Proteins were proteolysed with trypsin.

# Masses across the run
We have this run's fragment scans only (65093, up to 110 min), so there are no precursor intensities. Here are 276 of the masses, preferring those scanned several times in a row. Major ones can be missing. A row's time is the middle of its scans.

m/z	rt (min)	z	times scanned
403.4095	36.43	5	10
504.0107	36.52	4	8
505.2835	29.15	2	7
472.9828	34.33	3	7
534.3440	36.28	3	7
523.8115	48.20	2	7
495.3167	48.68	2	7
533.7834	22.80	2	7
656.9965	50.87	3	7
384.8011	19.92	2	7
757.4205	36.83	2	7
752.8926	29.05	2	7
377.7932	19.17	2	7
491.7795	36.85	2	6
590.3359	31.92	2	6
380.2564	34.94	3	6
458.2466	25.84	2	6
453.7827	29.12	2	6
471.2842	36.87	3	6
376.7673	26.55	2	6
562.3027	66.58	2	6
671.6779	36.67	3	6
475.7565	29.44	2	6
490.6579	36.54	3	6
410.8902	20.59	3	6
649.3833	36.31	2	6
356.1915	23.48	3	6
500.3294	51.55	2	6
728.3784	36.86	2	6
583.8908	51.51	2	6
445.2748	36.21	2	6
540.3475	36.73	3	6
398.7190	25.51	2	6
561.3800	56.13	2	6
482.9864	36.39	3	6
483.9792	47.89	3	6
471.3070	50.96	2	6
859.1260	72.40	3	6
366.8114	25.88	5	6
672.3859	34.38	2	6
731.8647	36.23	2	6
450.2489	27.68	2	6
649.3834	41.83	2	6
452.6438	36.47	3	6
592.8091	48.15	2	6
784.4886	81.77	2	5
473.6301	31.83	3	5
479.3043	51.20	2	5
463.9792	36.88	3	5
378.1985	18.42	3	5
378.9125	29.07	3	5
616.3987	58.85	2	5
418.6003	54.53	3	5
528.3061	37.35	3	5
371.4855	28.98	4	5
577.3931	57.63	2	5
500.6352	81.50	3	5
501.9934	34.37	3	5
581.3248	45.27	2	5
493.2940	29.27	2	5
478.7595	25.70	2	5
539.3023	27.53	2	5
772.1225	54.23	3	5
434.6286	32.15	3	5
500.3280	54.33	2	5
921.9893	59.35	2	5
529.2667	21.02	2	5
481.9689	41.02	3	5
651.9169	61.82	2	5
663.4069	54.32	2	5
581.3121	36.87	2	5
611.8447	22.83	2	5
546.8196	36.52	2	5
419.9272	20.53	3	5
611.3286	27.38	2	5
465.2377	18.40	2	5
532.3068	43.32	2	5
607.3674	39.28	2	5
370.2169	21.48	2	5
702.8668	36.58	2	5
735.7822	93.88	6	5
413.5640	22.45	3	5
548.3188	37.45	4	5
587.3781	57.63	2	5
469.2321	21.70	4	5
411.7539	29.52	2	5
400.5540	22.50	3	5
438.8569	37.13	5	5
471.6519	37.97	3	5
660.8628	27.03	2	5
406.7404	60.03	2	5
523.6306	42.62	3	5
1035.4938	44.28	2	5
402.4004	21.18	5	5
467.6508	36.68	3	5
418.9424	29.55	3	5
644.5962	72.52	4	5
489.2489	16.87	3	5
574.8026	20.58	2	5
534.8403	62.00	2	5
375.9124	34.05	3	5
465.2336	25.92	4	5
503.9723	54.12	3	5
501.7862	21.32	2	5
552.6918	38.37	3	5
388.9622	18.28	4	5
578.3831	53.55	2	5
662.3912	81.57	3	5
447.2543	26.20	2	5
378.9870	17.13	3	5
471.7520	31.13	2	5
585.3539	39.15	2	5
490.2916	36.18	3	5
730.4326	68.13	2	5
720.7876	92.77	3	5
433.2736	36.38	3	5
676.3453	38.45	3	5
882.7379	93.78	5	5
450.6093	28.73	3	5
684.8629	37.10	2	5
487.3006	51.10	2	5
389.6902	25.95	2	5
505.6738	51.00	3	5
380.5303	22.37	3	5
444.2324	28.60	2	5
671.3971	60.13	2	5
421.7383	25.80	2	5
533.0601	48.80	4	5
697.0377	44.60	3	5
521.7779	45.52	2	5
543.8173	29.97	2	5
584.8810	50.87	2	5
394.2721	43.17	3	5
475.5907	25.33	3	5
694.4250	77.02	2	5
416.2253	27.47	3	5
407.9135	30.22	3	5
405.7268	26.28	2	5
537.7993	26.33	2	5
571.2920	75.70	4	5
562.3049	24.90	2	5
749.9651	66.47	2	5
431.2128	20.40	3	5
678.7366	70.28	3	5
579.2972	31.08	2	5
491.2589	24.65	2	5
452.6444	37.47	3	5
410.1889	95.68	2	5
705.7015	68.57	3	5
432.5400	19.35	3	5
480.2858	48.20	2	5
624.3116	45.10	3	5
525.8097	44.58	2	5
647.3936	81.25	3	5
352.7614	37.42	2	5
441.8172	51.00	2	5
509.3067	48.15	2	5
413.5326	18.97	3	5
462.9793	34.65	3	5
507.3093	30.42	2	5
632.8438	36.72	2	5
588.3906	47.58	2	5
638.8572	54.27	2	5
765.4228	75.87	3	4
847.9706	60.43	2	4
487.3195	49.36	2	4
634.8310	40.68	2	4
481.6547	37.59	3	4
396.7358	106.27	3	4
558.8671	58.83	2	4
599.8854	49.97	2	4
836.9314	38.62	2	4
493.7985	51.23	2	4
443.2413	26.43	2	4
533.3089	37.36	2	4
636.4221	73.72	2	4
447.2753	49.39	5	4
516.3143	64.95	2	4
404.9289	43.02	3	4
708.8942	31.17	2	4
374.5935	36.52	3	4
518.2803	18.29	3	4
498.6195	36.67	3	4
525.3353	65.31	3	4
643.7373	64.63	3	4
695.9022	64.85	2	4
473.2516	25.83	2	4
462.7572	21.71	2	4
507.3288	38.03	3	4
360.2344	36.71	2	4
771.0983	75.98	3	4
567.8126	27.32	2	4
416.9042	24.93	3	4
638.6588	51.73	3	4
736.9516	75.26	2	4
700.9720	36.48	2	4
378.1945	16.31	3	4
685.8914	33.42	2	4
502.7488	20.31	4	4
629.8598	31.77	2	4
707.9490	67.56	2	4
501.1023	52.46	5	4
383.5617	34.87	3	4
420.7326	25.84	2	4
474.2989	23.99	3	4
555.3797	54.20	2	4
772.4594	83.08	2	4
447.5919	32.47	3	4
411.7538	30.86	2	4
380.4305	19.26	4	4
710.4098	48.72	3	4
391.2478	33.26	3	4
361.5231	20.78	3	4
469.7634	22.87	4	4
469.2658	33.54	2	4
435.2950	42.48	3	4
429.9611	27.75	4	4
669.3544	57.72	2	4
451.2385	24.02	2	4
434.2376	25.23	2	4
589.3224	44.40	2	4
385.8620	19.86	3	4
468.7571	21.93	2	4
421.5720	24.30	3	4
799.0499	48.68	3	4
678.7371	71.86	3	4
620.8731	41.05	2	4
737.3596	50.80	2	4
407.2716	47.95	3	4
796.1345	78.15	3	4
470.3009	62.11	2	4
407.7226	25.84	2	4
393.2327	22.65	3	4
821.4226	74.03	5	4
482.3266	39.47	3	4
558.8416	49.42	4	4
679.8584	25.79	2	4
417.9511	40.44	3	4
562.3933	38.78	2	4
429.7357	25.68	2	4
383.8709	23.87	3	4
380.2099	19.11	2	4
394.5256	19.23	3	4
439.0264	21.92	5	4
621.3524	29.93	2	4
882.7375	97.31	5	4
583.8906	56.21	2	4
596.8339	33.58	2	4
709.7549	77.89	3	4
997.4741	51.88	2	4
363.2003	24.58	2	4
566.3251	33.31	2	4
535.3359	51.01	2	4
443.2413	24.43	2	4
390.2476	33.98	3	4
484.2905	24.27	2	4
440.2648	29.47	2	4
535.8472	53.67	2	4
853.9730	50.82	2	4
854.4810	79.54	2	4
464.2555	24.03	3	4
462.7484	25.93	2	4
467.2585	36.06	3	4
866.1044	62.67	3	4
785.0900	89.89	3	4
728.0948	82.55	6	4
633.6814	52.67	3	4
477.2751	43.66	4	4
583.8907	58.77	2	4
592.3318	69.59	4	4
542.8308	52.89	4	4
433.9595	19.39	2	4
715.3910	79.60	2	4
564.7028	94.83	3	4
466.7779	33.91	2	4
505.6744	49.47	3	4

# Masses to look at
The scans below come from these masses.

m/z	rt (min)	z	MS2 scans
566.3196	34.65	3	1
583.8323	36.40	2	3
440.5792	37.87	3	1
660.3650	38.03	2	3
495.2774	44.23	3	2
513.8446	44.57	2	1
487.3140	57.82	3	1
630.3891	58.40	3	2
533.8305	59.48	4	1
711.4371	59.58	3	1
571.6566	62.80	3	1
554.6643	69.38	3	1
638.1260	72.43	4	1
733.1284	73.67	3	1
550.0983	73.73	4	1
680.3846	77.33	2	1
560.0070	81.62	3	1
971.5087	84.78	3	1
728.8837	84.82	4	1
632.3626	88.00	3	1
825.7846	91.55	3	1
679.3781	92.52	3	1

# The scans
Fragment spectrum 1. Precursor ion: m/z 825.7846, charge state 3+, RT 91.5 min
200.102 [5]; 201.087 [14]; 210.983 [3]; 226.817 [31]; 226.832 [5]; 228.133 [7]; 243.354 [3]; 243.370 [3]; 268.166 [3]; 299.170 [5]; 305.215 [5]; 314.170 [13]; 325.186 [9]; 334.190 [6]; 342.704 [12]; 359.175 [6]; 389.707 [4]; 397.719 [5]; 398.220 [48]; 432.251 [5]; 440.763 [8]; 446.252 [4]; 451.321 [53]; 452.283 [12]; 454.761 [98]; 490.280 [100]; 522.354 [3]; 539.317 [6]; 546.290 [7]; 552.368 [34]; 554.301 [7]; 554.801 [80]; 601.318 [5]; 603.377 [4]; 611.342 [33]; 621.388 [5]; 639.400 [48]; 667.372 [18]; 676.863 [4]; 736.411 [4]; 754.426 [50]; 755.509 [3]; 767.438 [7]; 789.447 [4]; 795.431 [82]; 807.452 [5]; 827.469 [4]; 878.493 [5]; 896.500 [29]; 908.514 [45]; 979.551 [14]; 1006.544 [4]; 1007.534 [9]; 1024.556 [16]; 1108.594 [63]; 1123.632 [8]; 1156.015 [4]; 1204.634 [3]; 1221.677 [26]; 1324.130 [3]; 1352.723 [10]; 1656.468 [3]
Fragment assignments: int QA 200.102, int AE 201.087, int VQ 228.133, int VQA 299.170, cleaved tag 305.215, int IAE 314.170, int MVQ 359.175, y1 451.321, b1 452.283, b2 539.317, y2 552.368, y3-H2O 621.388, y3 639.400, b3 667.372, y4-H2O 736.411, y4 754.426, a4 767.438, b4 795.431, y5-H2O 807.452, y6-H2O 878.493, y6 896.500, b5 908.514, b6 979.551, y7-H2O 1006.544, y7-NH3 1007.534, y7 1024.556, b7 1108.594, y8 1123.632, b8 1221.677, b9 1352.723
Candidate: (+304.21)-FSQQIAELMVQAADSTK(+304.21) - confident, 99%

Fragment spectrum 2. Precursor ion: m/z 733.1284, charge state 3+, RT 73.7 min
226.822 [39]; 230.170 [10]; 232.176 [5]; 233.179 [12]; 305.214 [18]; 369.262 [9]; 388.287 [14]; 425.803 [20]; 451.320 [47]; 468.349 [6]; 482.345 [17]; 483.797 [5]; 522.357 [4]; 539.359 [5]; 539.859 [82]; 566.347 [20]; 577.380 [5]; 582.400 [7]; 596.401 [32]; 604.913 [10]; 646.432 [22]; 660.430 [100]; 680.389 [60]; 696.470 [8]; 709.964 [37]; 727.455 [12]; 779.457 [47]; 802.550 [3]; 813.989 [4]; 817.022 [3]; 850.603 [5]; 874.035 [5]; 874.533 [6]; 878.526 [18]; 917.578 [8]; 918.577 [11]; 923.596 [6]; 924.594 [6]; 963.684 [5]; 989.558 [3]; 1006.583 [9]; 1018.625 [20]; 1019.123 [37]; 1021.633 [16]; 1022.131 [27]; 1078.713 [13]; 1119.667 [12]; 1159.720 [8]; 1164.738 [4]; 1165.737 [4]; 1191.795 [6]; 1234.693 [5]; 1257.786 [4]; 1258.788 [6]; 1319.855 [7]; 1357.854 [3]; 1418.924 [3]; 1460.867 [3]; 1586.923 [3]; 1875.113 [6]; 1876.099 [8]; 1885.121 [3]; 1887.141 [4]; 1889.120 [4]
Fragment assignments: cleaved tag 305.214, b1 2+ 369.262, b2 2+ 425.803, y1 451.320, b3 2+ 482.345, b4 2+ 539.859, y2 566.347, b5 2+ 596.401, b6 2+ 660.430, y3 680.389, b7 2+ 709.964, precursor-NH3 3+ 727.455, y4 779.457, b2 850.603, b10 2+ 874.035, b10 2+ isotope 874.533, y5 878.526, b3 963.684, y6-NH3 989.558, y6 1006.583, b4 1078.713, y7 1119.667, b5 1191.795, y8 1234.693, b6 1319.855, b7 1418.924, y10 1460.867
Candidate: (+304.21)-K(+304.21)LIDLQVVNDK(+304.21) - confident, 99%

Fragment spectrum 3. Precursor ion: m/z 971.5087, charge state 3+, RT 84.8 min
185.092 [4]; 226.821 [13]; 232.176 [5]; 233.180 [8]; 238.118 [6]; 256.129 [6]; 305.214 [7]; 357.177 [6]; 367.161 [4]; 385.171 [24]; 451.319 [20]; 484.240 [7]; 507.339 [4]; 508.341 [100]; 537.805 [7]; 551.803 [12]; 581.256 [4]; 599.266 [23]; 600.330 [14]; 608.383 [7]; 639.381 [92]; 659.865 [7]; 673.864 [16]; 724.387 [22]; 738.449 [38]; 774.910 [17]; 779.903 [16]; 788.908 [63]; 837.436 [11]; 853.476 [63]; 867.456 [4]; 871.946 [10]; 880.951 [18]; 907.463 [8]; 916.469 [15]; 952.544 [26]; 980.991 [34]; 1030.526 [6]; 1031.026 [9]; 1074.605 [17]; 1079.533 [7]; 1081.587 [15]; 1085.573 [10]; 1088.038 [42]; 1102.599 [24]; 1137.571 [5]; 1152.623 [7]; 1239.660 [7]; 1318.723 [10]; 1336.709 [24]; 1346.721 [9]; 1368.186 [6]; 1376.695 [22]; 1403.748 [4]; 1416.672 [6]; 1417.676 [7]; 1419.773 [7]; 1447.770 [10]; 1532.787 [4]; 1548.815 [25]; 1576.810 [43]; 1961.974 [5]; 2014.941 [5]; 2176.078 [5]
Fragment assignments: int PS 185.092, int PSA-H2O 238.118, int PSA 256.129, cleaved tag 305.214, int EPSA 385.171, y1 451.319, int PSAEV 484.240, y2 508.341, b6 2+ 551.803, int PSAEVD 599.266, b7 2+ 600.330, b2 608.383, y3 639.381, b8 2+ 673.864, b9 2+ 724.387, y4 738.449, b10-H2O 2+ 779.903, b10 2+ 788.908, b11 2+ 837.436, y5 853.476, b12-H2O 2+ 871.946, b12 2+ 880.951, b13-H2O 2+ 907.463, b13 2+ 916.469, y6 952.544, b14 2+ 980.991, b15 2+ 1030.526, b15 2+ isotope 1031.026, a6 1074.605, b16-NH3 2+ 1079.533, y7 1081.587, b6-NH3 1085.573, b16 2+ 1088.038, b6 1102.599, b17 2+ 1137.571, y8 1152.623, y9 1239.660, a8 1318.723, y10 1336.709, b8 1346.721, a9 1419.773, b9 1447.770, a10 1548.815, b10 1576.810
Candidate: (+304.21)-FRPSYFPFTEPSAEVDVMGK(+304.21) - confident, 99%

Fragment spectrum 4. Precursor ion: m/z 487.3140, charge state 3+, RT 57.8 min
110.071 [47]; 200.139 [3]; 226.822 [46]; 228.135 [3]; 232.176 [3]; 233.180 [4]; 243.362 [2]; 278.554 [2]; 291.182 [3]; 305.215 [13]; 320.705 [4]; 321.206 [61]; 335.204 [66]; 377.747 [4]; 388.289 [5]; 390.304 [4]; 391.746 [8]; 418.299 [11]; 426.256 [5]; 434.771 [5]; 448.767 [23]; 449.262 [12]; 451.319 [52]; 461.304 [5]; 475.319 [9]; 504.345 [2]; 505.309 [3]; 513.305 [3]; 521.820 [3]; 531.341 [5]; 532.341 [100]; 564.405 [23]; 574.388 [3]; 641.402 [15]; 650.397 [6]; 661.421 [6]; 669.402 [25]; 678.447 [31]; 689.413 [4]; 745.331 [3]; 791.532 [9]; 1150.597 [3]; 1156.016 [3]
Fragment assignments: immonium H 110.071, int LN-CO 200.139, int LN 228.135, cleaved tag 305.215, b4 2+ 335.204, a1 390.304, b5 2+ 391.746, b1 418.299, b6 2+ 448.767, y1 451.319, b2 475.319, a3 504.345, b7 2+ 505.309, y7-NH3 2+ 513.305, y7 2+ 521.820, b3 532.341, y2 564.405, a4 641.402, y3-NH3 661.421, b4 669.402, y3 678.447, y4 791.532
Candidate: (+304.21)-LGGHLNIK(+304.21) - confident, 99%

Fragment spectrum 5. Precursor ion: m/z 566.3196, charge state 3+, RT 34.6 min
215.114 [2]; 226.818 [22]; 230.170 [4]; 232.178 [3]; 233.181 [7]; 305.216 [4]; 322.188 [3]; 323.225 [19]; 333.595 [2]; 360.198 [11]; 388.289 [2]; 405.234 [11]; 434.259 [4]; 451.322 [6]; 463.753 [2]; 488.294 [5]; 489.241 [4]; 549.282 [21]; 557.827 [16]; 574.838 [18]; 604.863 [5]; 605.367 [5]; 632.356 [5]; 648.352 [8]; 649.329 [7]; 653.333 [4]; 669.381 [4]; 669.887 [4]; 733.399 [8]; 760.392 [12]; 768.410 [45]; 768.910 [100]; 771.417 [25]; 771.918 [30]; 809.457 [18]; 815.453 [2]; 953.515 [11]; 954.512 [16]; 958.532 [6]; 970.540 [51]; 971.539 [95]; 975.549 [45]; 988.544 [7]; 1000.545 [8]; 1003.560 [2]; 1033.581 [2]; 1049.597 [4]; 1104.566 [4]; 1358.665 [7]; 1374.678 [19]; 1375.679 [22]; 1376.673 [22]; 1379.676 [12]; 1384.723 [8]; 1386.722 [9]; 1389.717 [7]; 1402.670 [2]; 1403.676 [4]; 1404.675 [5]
Fragment assignments: y2-NH3 215.114, cleaved tag 305.216, y3 360.198, b1 434.259, y4 489.241, b2 549.282, y8 2+ 574.838, b6 2+ 604.863, b6 2+ isotope 605.367, y9 2+ 632.356, b3 648.352, b7 2+ 669.381, b7 2+ isotope 669.887, y7 1049.597
Candidate: (+304.21)-EDVAGK(+304.21)EQGR - fairly confident, 90%

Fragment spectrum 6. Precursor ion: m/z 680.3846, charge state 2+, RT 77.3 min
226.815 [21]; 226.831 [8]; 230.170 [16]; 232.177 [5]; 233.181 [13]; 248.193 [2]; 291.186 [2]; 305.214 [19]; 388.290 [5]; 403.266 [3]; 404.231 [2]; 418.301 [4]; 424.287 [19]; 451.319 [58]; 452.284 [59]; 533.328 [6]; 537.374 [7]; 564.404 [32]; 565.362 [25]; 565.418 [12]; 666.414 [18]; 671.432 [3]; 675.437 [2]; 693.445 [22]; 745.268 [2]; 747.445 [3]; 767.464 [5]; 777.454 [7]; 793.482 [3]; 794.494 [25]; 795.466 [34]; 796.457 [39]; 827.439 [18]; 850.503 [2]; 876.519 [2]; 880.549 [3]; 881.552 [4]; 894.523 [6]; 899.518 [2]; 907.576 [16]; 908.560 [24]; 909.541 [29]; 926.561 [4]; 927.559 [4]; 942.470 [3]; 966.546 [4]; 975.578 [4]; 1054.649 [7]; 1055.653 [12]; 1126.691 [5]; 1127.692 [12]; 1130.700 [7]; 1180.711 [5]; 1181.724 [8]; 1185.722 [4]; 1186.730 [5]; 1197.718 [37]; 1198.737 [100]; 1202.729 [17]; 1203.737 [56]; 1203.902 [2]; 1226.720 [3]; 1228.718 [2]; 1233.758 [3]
Fragment assignments: cleaved tag 305.214, b1 418.301, b2 533.328, b4 793.482, y6 827.439, b5-H2O 876.519, b5 894.523, y7 942.470
Candidate: (+304.21)-LDFLTYQR - fairly confident, 90%

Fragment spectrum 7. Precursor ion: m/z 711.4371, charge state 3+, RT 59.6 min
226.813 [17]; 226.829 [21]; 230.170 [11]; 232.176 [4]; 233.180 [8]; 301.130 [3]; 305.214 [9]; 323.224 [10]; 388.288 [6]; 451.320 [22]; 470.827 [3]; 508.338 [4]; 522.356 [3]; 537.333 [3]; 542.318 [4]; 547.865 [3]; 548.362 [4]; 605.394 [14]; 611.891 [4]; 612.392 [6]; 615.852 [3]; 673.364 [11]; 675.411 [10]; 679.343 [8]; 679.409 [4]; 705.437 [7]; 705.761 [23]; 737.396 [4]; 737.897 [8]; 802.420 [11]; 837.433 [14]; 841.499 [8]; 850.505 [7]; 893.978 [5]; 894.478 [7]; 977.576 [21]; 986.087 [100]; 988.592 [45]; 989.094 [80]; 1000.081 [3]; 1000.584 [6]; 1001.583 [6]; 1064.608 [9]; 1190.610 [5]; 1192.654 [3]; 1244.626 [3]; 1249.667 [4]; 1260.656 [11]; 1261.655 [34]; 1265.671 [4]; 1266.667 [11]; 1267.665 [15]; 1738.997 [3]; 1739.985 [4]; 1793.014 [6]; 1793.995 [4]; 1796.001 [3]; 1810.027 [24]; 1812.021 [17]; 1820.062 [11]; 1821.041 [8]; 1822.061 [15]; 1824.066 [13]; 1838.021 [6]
Fragment assignments: cleaved tag 305.214, y1 451.320, y3 2+ 470.827, b3 675.411, precursor-H2O 3+ 705.437, precursor-NH3 3+ 705.761, b9 2+ 841.499, b6 1064.608
Candidate: (+304.21)-VRDLFEQGK(+304.21)K(+304.21) - fairly confident, 90%

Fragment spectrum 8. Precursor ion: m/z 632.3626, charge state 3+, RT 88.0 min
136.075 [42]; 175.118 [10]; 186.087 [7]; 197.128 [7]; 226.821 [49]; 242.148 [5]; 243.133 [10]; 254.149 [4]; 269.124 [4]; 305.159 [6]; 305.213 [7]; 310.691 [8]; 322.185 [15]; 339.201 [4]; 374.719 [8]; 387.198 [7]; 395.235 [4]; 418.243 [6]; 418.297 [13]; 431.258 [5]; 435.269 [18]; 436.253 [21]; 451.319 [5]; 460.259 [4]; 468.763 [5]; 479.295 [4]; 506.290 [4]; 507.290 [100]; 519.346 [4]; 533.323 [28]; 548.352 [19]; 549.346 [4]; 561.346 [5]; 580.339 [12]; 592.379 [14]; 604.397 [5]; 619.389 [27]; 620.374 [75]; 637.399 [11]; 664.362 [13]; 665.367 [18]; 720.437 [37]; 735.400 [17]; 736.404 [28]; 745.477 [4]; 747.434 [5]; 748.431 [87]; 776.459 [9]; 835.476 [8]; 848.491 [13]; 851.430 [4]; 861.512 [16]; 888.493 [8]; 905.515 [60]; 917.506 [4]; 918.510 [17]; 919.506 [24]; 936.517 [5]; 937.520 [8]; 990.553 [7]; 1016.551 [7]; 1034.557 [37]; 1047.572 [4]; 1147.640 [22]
Fragment assignments: y1 175.118, int GQ 186.087, int LQ 242.148, int LE 243.133, y2-NH3 305.159, cleaved tag 305.213, y2 322.185, y3-NH3 418.243, y3 435.269, b1 436.253, a2 479.295, b2 507.290, y4 548.352, a3 592.379, y5 619.389, b3 620.374, y6 720.437, b4 748.431, y7 848.491, b5 861.512, y8-NH3 888.493, y8 905.515, b6 990.553, y9-H2O 1016.551, y9 1034.557, b7 1047.572, y10 1147.640
Candidate: (+304.21)-MALQLEGQTALLFR - confident, 99%

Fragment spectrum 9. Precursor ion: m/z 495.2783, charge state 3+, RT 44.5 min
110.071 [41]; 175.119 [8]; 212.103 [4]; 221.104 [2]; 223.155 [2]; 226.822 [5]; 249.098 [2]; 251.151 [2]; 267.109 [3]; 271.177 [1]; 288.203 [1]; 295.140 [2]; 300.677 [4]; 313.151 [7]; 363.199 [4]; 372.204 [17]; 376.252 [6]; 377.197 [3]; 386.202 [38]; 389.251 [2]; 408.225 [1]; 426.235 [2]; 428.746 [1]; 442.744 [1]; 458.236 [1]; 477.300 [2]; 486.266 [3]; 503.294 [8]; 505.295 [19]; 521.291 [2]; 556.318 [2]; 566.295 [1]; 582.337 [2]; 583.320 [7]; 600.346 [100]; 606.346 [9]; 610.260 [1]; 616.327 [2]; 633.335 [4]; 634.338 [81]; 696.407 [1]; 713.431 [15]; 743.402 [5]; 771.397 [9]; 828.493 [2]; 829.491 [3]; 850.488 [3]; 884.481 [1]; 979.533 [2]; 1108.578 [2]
Fragment assignments: immonium H 110.071, y1 175.119, int PN 212.103, int HL-CO 223.155, int EH-H2O 249.098, int HL 251.151, int EH 267.109, y2-NH3 271.177, y2 288.203, int PNT-H2O 295.140, y5 2+ 300.677, int PNT 313.151, b1 376.252, b4-H2O 2+ 377.197, b4 2+ 386.202, y3 389.251, int LPNT 426.235, b5 2+ 442.744, a2 477.300, y4-NH3 486.266, y4 503.294, b2 505.295, y5-H2O 582.337, y5-NH3 583.320, y5 600.346, a3 606.346, b3-H2O 616.327, b3 634.338, y6-NH3 696.407, y6 713.431, a4 743.402, b4 771.397, y7 850.488, b5 884.481, y8 979.533, y9 1108.578
Candidate: (+304.21)-AEEHLPNTLR - confident, 99%

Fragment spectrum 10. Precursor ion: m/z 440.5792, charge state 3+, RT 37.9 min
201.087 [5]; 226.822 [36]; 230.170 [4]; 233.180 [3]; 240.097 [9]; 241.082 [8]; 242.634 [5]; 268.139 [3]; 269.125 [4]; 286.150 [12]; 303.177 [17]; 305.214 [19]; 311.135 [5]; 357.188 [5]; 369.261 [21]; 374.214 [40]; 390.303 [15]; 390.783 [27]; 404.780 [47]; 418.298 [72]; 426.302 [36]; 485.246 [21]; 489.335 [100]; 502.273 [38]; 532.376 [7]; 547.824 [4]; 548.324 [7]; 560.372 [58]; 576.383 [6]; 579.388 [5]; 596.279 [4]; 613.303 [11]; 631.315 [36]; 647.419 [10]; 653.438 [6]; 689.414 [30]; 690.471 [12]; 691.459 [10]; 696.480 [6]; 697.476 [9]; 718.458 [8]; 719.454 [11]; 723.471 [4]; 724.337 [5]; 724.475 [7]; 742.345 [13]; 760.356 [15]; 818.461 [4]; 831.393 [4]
Fragment assignments: int AE 201.087, y2-NH3 286.150, y2 303.177, cleaved tag 305.214, y3-NH3 357.188, y3 374.214, a1 390.303, b1 418.298, y4-NH3 485.246, b2 489.335, y4 502.273, a3 532.376, b3 560.372, y5-H2O 613.303, y5 631.315, b4 689.414, y6-H2O 742.345, y6 760.356, b5 818.461, y7 831.393
Candidate: (+304.21)-LAAEEQAQR - confident, 99%

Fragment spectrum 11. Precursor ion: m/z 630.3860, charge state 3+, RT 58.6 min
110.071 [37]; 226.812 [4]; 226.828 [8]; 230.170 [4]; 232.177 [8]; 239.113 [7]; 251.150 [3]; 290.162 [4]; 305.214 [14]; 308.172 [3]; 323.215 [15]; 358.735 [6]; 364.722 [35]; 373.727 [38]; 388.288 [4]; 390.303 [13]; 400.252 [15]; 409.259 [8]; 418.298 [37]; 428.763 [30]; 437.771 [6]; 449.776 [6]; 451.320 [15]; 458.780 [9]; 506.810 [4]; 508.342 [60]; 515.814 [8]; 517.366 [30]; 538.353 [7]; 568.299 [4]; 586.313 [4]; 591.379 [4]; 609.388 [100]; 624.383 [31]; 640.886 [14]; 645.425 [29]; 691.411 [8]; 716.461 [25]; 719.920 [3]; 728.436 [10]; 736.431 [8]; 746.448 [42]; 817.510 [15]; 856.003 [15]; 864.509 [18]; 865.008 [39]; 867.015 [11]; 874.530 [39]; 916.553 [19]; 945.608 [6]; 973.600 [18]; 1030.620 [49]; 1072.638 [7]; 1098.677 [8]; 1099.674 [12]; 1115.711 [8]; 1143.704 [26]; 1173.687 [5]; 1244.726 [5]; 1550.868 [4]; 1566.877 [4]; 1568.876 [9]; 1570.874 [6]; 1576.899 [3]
Fragment assignments: immonium H 110.071, int HT 239.113, int LH 251.150, cleaved tag 305.214, int GLH 308.172, y4-H2O 2+ 364.722, y4 2+ 373.727, a1 390.303, b1 418.298, y6-H2O 2+ 449.776, y1 451.320, y6 2+ 458.780, y2 508.342, b2 517.366, y3-H2O 591.379, y3 609.388, precursor-H2O 3+ 624.383, b10 2+ 640.886, b3 645.425, b11 2+ 691.411, b4 716.461, b12 2+ 719.920, y4-H2O 728.436, y12 2+ 736.431, y4 746.448, b5 817.510, b6 874.530, y6 916.553, a7 945.608, b7 973.600, b8 1030.620, y8 1072.638, a9 1115.711, b9 1143.704, y9 1173.687, y10 1244.726
Candidate: (+304.21)-IVQATGVGLHTGK(+304.21) - confident, 99%

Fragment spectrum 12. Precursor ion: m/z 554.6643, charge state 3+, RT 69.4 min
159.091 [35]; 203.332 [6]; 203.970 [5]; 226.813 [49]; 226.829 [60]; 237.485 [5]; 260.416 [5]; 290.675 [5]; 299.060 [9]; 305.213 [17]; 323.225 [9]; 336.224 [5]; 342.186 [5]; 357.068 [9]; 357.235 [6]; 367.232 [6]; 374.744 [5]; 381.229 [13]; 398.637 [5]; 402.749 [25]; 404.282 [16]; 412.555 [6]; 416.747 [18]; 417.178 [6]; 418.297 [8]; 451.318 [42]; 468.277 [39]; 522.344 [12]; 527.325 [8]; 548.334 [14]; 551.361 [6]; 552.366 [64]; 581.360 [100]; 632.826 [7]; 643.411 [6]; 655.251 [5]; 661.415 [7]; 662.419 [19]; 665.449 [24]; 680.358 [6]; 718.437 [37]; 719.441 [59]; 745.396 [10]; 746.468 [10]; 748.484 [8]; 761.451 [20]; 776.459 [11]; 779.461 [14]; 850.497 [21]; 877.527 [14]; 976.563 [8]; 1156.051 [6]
Fragment assignments: cleaved tag 305.213, int PTAM(+15.99) 417.178, y1 451.318, b1 468.277, y2 552.366, b2 581.360, y3 665.449, y4-CH4SO 748.484, b4-H2O 761.451, b4 779.461, b5 850.497
Candidate: (+304.21)-YLPTAM(+15.99)LTK(+304.21) - confident, 99%

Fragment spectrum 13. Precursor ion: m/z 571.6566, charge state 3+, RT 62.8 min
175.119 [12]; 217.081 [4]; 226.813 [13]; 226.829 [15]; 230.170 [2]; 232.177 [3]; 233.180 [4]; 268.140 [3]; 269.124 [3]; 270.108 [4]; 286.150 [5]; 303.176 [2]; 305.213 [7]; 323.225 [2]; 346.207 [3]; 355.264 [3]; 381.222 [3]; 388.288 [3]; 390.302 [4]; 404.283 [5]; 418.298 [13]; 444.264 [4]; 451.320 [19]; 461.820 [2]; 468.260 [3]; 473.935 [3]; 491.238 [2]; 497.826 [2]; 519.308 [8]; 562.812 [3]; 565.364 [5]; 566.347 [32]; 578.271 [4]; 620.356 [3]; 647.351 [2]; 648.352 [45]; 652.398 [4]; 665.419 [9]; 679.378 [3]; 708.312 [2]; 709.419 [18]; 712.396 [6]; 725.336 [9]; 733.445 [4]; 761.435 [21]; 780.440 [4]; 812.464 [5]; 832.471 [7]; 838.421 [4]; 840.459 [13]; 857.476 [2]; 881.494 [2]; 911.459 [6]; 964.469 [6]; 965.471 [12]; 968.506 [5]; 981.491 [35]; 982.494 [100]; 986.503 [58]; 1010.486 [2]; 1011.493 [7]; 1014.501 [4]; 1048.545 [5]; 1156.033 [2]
Fragment assignments: cleaved tag 305.213, b1 404.283, y1 451.320, y6-NH3 2+ 468.260, b2 519.308, y2 566.347, a3 620.356, b3 648.352, y3 665.419, a4 733.445, b4 761.435, y4 780.440, b5 832.471, y5 881.494, b7 1048.545
Candidate: (+304.21)-VDEIATDVDK(+304.21) - confident, 99%

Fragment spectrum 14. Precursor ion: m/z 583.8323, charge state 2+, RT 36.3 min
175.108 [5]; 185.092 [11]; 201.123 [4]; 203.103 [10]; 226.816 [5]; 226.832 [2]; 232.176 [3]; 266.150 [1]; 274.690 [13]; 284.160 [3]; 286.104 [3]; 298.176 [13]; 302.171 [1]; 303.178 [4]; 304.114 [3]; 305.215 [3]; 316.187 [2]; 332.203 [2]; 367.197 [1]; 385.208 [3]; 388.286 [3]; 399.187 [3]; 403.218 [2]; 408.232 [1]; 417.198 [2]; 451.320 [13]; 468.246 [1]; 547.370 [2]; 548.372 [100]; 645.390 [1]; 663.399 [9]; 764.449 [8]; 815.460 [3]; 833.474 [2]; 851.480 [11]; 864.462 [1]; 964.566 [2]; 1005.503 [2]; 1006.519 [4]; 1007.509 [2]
Fragment assignments: a2 175.108, b2-H2O 185.092, int LS 201.123, b2 203.103, int TLS-H2O 284.160, int STD-H2O 286.104, b3-H2O 298.176, int TLS 302.171, int STD 304.114, cleaved tag 305.215, b3 316.187, b4-H2O 385.208, b4 403.218, int LSTD 417.198, y1 451.320, y2 548.372, y3-H2O 645.390, y3 663.399, y4 764.449, y5-H2O 833.474, y5 851.480, y6 964.566
Candidate: TTLSTDPK(+304.21) - confident, 99%

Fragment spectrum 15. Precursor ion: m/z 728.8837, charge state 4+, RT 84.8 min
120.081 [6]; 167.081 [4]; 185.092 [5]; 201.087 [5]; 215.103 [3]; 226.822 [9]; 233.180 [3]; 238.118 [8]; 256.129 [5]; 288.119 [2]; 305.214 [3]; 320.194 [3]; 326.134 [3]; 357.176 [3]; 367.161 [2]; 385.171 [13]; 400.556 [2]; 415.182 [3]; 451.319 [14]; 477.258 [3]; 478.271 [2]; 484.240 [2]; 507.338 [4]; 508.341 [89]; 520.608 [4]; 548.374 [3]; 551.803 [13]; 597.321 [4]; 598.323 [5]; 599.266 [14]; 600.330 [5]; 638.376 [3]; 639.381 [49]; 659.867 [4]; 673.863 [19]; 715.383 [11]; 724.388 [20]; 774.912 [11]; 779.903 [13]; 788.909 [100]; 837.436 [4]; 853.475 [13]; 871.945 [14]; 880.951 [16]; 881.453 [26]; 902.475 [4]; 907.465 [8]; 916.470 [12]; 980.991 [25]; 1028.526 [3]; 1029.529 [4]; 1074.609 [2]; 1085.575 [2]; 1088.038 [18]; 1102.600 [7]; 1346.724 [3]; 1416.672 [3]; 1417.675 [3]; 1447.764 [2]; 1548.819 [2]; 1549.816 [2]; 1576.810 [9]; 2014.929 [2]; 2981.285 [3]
The same neutral mass as scan 3, at another charge and at about the same time. Recurring here: scan 3's b12 2+, b13 2+, b14 2+, b16 2+, y1, y2, y3 and y5.
Fragment assignments: immonium F 120.081, int PS-H2O 167.081, int PS 185.092, int AE 201.087, int VD 215.103, int PSA-H2O 238.118, int PSA 256.129, int SAE 288.119, cleaved tag 305.214, y3 2+ 320.194, int EPSA 385.171, int TEPS 415.182, y1 451.319, b5 2+ 478.271, int PSAEV 484.240, y2 508.341, b6 2+ 551.803, int PSAEVD 599.266, b7 2+ 600.330, y3 639.381, b8 2+ 673.863, b9-H2O 2+ 715.383, b9 2+ 724.388, b10-H2O 2+ 779.903, b10 2+ 788.909, b11 2+ 837.436, y5 853.475, b12-H2O 2+ 871.945, b12 2+ 880.951, b12 2+ isotope 881.453, b13-H2O 2+ 907.465, b13 2+ 916.470, b14 2+ 980.991, a6 1074.609, b6-NH3 1085.575, b16 2+ 1088.038, b6 1102.600, b8 1346.724, b9 1447.764, a10 1548.819, a10 isotope 1549.816, b10 1576.810
Candidate: (+304.21)-FRPSYFPFTEPSAEVDVMGK(+304.21) - confident, 99%

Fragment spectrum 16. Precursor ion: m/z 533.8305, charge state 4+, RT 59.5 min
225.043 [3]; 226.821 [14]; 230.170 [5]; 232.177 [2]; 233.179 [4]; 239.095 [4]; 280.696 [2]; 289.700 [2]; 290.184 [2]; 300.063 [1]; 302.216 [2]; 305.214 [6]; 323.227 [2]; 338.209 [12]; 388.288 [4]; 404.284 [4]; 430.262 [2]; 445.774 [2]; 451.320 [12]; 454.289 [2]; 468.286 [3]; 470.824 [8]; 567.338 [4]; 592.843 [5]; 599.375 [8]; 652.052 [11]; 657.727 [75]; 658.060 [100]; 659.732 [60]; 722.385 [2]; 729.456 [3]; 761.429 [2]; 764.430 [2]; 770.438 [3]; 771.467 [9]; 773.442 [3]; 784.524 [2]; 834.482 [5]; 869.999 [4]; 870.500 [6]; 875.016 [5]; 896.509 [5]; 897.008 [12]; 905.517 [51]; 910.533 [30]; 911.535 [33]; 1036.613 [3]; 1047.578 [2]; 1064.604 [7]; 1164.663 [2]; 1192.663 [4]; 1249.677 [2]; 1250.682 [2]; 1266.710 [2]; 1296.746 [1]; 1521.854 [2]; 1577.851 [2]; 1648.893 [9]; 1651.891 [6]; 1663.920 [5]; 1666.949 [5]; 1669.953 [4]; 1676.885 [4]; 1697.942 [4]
The same neutral mass as scan 7, in a different charge state and at about the same time. Shared peaks include that scan's b6, y1 and y3 2+.
Fragment assignments: b2 2+ 280.696, cleaved tag 305.214, b3 2+ 338.209, b1 404.284, y1 451.320, b5 2+ 468.286, y3 2+ 470.824, y5 2+ 599.375, y7 2+ 729.456, b4-NH3 771.467, a6 1036.613, b6-NH3 1047.578, b6 1064.604, a7 1164.663, b7 1192.663, b8 1249.677, b8 isotope 1250.682
Candidate: (+304.21)-VRDLFEQGK(+304.21)K(+304.21) - fairly confident, 90%

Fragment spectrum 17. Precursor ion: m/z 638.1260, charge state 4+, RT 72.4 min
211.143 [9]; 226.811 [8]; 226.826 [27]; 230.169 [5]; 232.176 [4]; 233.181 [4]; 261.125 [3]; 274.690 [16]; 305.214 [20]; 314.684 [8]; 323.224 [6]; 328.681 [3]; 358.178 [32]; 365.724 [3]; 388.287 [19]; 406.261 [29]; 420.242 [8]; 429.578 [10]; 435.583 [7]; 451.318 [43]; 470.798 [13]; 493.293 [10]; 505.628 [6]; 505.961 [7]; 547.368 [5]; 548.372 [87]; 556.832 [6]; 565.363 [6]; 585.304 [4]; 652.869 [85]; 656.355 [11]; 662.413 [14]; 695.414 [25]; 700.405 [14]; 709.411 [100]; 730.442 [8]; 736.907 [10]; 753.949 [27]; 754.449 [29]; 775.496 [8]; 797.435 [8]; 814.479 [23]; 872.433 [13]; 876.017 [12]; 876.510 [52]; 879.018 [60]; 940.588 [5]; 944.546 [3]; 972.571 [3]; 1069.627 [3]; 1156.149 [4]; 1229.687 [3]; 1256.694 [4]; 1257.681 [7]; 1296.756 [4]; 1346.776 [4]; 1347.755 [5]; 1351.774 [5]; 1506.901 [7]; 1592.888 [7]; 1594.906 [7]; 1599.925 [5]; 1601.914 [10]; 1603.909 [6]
Fragment assignments: int LP 211.143, int LM(+15.99) 261.125, y2 2+ 274.690, cleaved tag 305.214, int PLM(+15.99) 358.178, y1 451.318, b2 493.293, y2 548.372, int PLM(+15.99)IN 585.304, b6 2+ 652.869, b3 656.355, y3 662.413, b7-H2O 2+ 700.405, b7 2+ 709.411, y4 775.496, b9 2+ 814.479, b5 872.433, b11 2+ 944.546
Candidate: (+304.21)-STYTDK(+304.21)LPLM(+15.99)INPK(+304.21) - confident, 98%
Another precursor seems to contribute: (+304.21)-TPLNLEVSFK(+304.21)R/3 at m/z 638.06, with b4 730.442, y5 940.588, b6 972.571, y6 1069.627, y8 1296.756, y10 1506.901

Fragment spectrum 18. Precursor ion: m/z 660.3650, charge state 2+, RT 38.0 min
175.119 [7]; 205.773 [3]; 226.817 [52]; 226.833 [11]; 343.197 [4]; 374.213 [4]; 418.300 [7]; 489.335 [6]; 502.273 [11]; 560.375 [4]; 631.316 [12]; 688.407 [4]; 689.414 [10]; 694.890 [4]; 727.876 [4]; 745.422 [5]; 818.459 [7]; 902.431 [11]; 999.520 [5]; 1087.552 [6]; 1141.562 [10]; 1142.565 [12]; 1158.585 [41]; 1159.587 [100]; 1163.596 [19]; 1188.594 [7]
Same neutral mass as scan 10, in a different charge state and at about the same time. Recurring here: that scan's b1, b2, b3, b4, b5, y3, y4 and y5.
Fragment assignments: y1 175.119, y3 374.213, b1 418.300, b2 489.335, y4 502.273, b3 560.375, y5 631.316, b4 689.414, b5 818.459, y8 902.431
Candidate: (+304.21)-LAAEEQAQR - confident, 99%

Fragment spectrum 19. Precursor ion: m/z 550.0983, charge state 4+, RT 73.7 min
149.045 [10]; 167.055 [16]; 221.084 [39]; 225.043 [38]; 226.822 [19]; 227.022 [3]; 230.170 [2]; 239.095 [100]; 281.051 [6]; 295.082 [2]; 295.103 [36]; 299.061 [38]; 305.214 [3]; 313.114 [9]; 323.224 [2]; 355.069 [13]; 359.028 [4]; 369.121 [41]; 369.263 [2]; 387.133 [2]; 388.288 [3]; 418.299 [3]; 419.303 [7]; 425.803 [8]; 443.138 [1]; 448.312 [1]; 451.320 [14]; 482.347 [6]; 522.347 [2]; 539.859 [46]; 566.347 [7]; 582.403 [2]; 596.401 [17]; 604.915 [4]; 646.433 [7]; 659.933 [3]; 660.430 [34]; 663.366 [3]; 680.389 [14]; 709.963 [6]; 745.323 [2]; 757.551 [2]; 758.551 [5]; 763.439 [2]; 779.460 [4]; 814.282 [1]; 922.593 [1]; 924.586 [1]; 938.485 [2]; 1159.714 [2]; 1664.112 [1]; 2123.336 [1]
Same neutral mass as scan 2, at another charge and at about the same time. The peaks in common include that scan's b4 2+, b5 2+, b6 2+, b7 2+, y1, y2, y3 and y4.
Fragment assignments: cleaved tag 305.214, b1 2+ 369.263, b2 2+ 425.803, y1 451.320, b3 2+ 482.347, b4 2+ 539.859, y2 566.347, b5 2+ 596.401, b6 2+ 660.430, y3-NH3 663.366, y3 680.389, b7 2+ 709.963, y4 779.460
Candidate: (+304.21)-K(+304.21)LIDLQVVNDK(+304.21) - confident, 99%

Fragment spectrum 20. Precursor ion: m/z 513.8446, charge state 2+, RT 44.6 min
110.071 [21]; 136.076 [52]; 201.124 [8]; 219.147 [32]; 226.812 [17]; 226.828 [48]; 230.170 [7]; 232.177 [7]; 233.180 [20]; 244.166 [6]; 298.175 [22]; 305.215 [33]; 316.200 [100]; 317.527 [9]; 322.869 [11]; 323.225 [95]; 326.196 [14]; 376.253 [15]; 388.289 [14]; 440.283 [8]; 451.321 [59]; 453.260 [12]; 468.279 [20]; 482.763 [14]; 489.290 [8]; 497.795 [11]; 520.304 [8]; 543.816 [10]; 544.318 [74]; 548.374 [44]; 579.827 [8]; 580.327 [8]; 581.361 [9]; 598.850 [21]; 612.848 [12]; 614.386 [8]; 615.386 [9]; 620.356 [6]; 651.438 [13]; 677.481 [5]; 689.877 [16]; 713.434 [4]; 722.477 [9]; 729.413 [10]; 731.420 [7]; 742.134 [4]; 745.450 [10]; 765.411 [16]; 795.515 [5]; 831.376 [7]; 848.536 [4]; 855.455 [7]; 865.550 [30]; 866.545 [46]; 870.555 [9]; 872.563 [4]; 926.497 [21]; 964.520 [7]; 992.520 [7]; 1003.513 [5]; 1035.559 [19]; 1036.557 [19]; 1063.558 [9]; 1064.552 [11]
Fragment assignments: -
Candidate: unassigned

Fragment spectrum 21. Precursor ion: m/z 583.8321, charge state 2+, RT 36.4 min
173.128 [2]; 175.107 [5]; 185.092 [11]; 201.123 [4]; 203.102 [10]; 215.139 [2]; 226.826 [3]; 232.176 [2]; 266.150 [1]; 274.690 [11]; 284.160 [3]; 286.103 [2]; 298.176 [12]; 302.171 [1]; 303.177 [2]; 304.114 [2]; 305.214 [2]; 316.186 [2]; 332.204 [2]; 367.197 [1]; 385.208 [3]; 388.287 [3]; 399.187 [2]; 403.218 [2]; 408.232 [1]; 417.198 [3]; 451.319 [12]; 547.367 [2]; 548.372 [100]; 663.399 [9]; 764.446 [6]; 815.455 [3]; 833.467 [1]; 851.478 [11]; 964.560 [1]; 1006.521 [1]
Same precursor as scan 14 and at about the same time. Shared peaks include scan 14's b3, b4, y1, y2, y3, y4, y5 and y6.
Fragment assignments: int LS-CO 173.128, a2 175.107, b2-H2O 185.092, int LS 201.123, b2 203.102, int TL 215.139, int TLS-H2O 284.160, int STD-H2O 286.103, b3-H2O 298.176, int TLS 302.171, int STD 304.114, cleaved tag 305.214, b3 316.186, b4-H2O 385.208, b4 403.218, int LSTD 417.198, y1 451.319, y2 548.372, y3 663.399, y4 764.446, y5-H2O 833.467, y5 851.478, y6 964.560
Candidate: TTLSTDPK(+304.21) - confident, 99%

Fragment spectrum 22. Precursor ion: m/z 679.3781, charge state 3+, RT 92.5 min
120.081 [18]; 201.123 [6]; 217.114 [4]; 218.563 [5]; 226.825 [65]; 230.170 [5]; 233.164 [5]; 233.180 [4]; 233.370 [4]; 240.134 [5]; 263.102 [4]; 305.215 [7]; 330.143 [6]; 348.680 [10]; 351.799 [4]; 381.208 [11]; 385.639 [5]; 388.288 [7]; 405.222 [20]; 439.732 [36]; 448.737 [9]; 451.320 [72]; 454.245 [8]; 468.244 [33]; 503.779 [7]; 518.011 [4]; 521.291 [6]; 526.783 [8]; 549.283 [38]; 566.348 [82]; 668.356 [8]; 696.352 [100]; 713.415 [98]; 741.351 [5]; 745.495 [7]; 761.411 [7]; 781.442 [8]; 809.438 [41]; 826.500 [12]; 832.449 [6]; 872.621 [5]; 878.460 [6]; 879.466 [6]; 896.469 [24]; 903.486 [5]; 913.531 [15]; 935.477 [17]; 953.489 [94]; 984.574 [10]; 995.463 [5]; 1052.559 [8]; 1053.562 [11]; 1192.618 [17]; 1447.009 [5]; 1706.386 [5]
Fragment assignments: immonium F 120.081, int LS 201.123, int FD 263.102, cleaved tag 305.215, y1 451.320, a2 521.291, b2 549.283, y2 566.348, a3 668.356, b3 696.352, y3 713.415, a4 781.442, b4 809.438, y4 826.500, b5-H2O 878.460, b5-H2O isotope 879.466, b5 896.469, y5 913.531, b6-H2O 935.477, b6 953.489, y6 984.574, b7 1052.559, b9-H2O 1192.618
Candidate: (+304.21)-DEFLSGVASLFDK(+304.21) - confident, 99%

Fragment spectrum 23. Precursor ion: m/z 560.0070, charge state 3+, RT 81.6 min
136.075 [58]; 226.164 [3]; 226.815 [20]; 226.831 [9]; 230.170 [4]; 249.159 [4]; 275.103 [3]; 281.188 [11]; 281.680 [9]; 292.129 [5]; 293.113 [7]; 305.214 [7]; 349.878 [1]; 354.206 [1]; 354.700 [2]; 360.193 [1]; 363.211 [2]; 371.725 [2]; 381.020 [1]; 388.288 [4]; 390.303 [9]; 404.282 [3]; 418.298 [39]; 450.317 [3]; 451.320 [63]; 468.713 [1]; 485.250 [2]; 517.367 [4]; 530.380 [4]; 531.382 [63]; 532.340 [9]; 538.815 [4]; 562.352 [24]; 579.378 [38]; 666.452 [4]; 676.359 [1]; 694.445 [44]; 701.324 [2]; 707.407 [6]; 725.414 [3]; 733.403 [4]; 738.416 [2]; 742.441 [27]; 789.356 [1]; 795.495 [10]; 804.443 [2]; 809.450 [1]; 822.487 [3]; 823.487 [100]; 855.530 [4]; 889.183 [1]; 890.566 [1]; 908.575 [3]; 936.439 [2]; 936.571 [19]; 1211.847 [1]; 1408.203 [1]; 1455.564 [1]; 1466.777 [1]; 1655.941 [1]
Fragment assignments: immonium Y 136.075, y1 2+ 226.164, int YE-H2O 275.103, y2-NH3 2+ 281.680, int YQ 292.129, int YE 293.113, cleaved tag 305.214, y3-NH3 2+ 363.211, y3 2+ 371.725, a1 390.303, b1 418.298, y1 451.320, b2 531.382, y2-NH3 562.352, y2 579.378, a3 666.452, b3 694.445, y3-NH3 725.414, y3 742.441, a4 795.495, b4 823.487, y4 855.530, a5 908.575, b5 936.571
Candidate: (+304.21)-LIYEIYQK(+304.21) - confident, 99%

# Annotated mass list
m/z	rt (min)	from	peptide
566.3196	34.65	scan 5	(+304.21)-EDVAGK(+304.21)EQGR
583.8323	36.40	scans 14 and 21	TTLSTDPK(+304.21)
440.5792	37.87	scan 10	(+304.21)-LAAEEQAQR
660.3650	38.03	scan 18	(+304.21)-LAAEEQAQR
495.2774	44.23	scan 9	(+304.21)-AEEHLPNTLR
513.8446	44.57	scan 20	unassigned
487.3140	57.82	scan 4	(+304.21)-LGGHLNIK(+304.21)
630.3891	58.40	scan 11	(+304.21)-IVQATGVGLHTGK(+304.21)
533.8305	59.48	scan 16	(+304.21)-VRDLFEQGK(+304.21)K(+304.21)
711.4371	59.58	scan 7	(+304.21)-VRDLFEQGK(+304.21)K(+304.21)
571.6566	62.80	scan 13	(+304.21)-VDEIATDVDK(+304.21)
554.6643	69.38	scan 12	(+304.21)-YLPTAM(+15.99)LTK(+304.21)
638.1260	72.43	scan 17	(+304.21)-STYTDK(+304.21)LPLM(+15.99)INPK(+304.21)
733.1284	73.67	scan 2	(+304.21)-K(+304.21)LIDLQVVNDK(+304.21)
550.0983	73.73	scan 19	(+304.21)-K(+304.21)LIDLQVVNDK(+304.21)
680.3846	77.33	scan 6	(+304.21)-LDFLTYQR
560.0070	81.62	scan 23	(+304.21)-LIYEIYQK(+304.21)
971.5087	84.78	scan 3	(+304.21)-FRPSYFPFTEPSAEVDVMGK(+304.21)
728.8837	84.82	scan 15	(+304.21)-FRPSYFPFTEPSAEVDVMGK(+304.21)
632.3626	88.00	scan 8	(+304.21)-MALQLEGQTALLFR
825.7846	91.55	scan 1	(+304.21)-FSQQIAELMVQAADSTK(+304.21)
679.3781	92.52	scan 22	(+304.21)-DEFLSGVASLFDK(+304.21)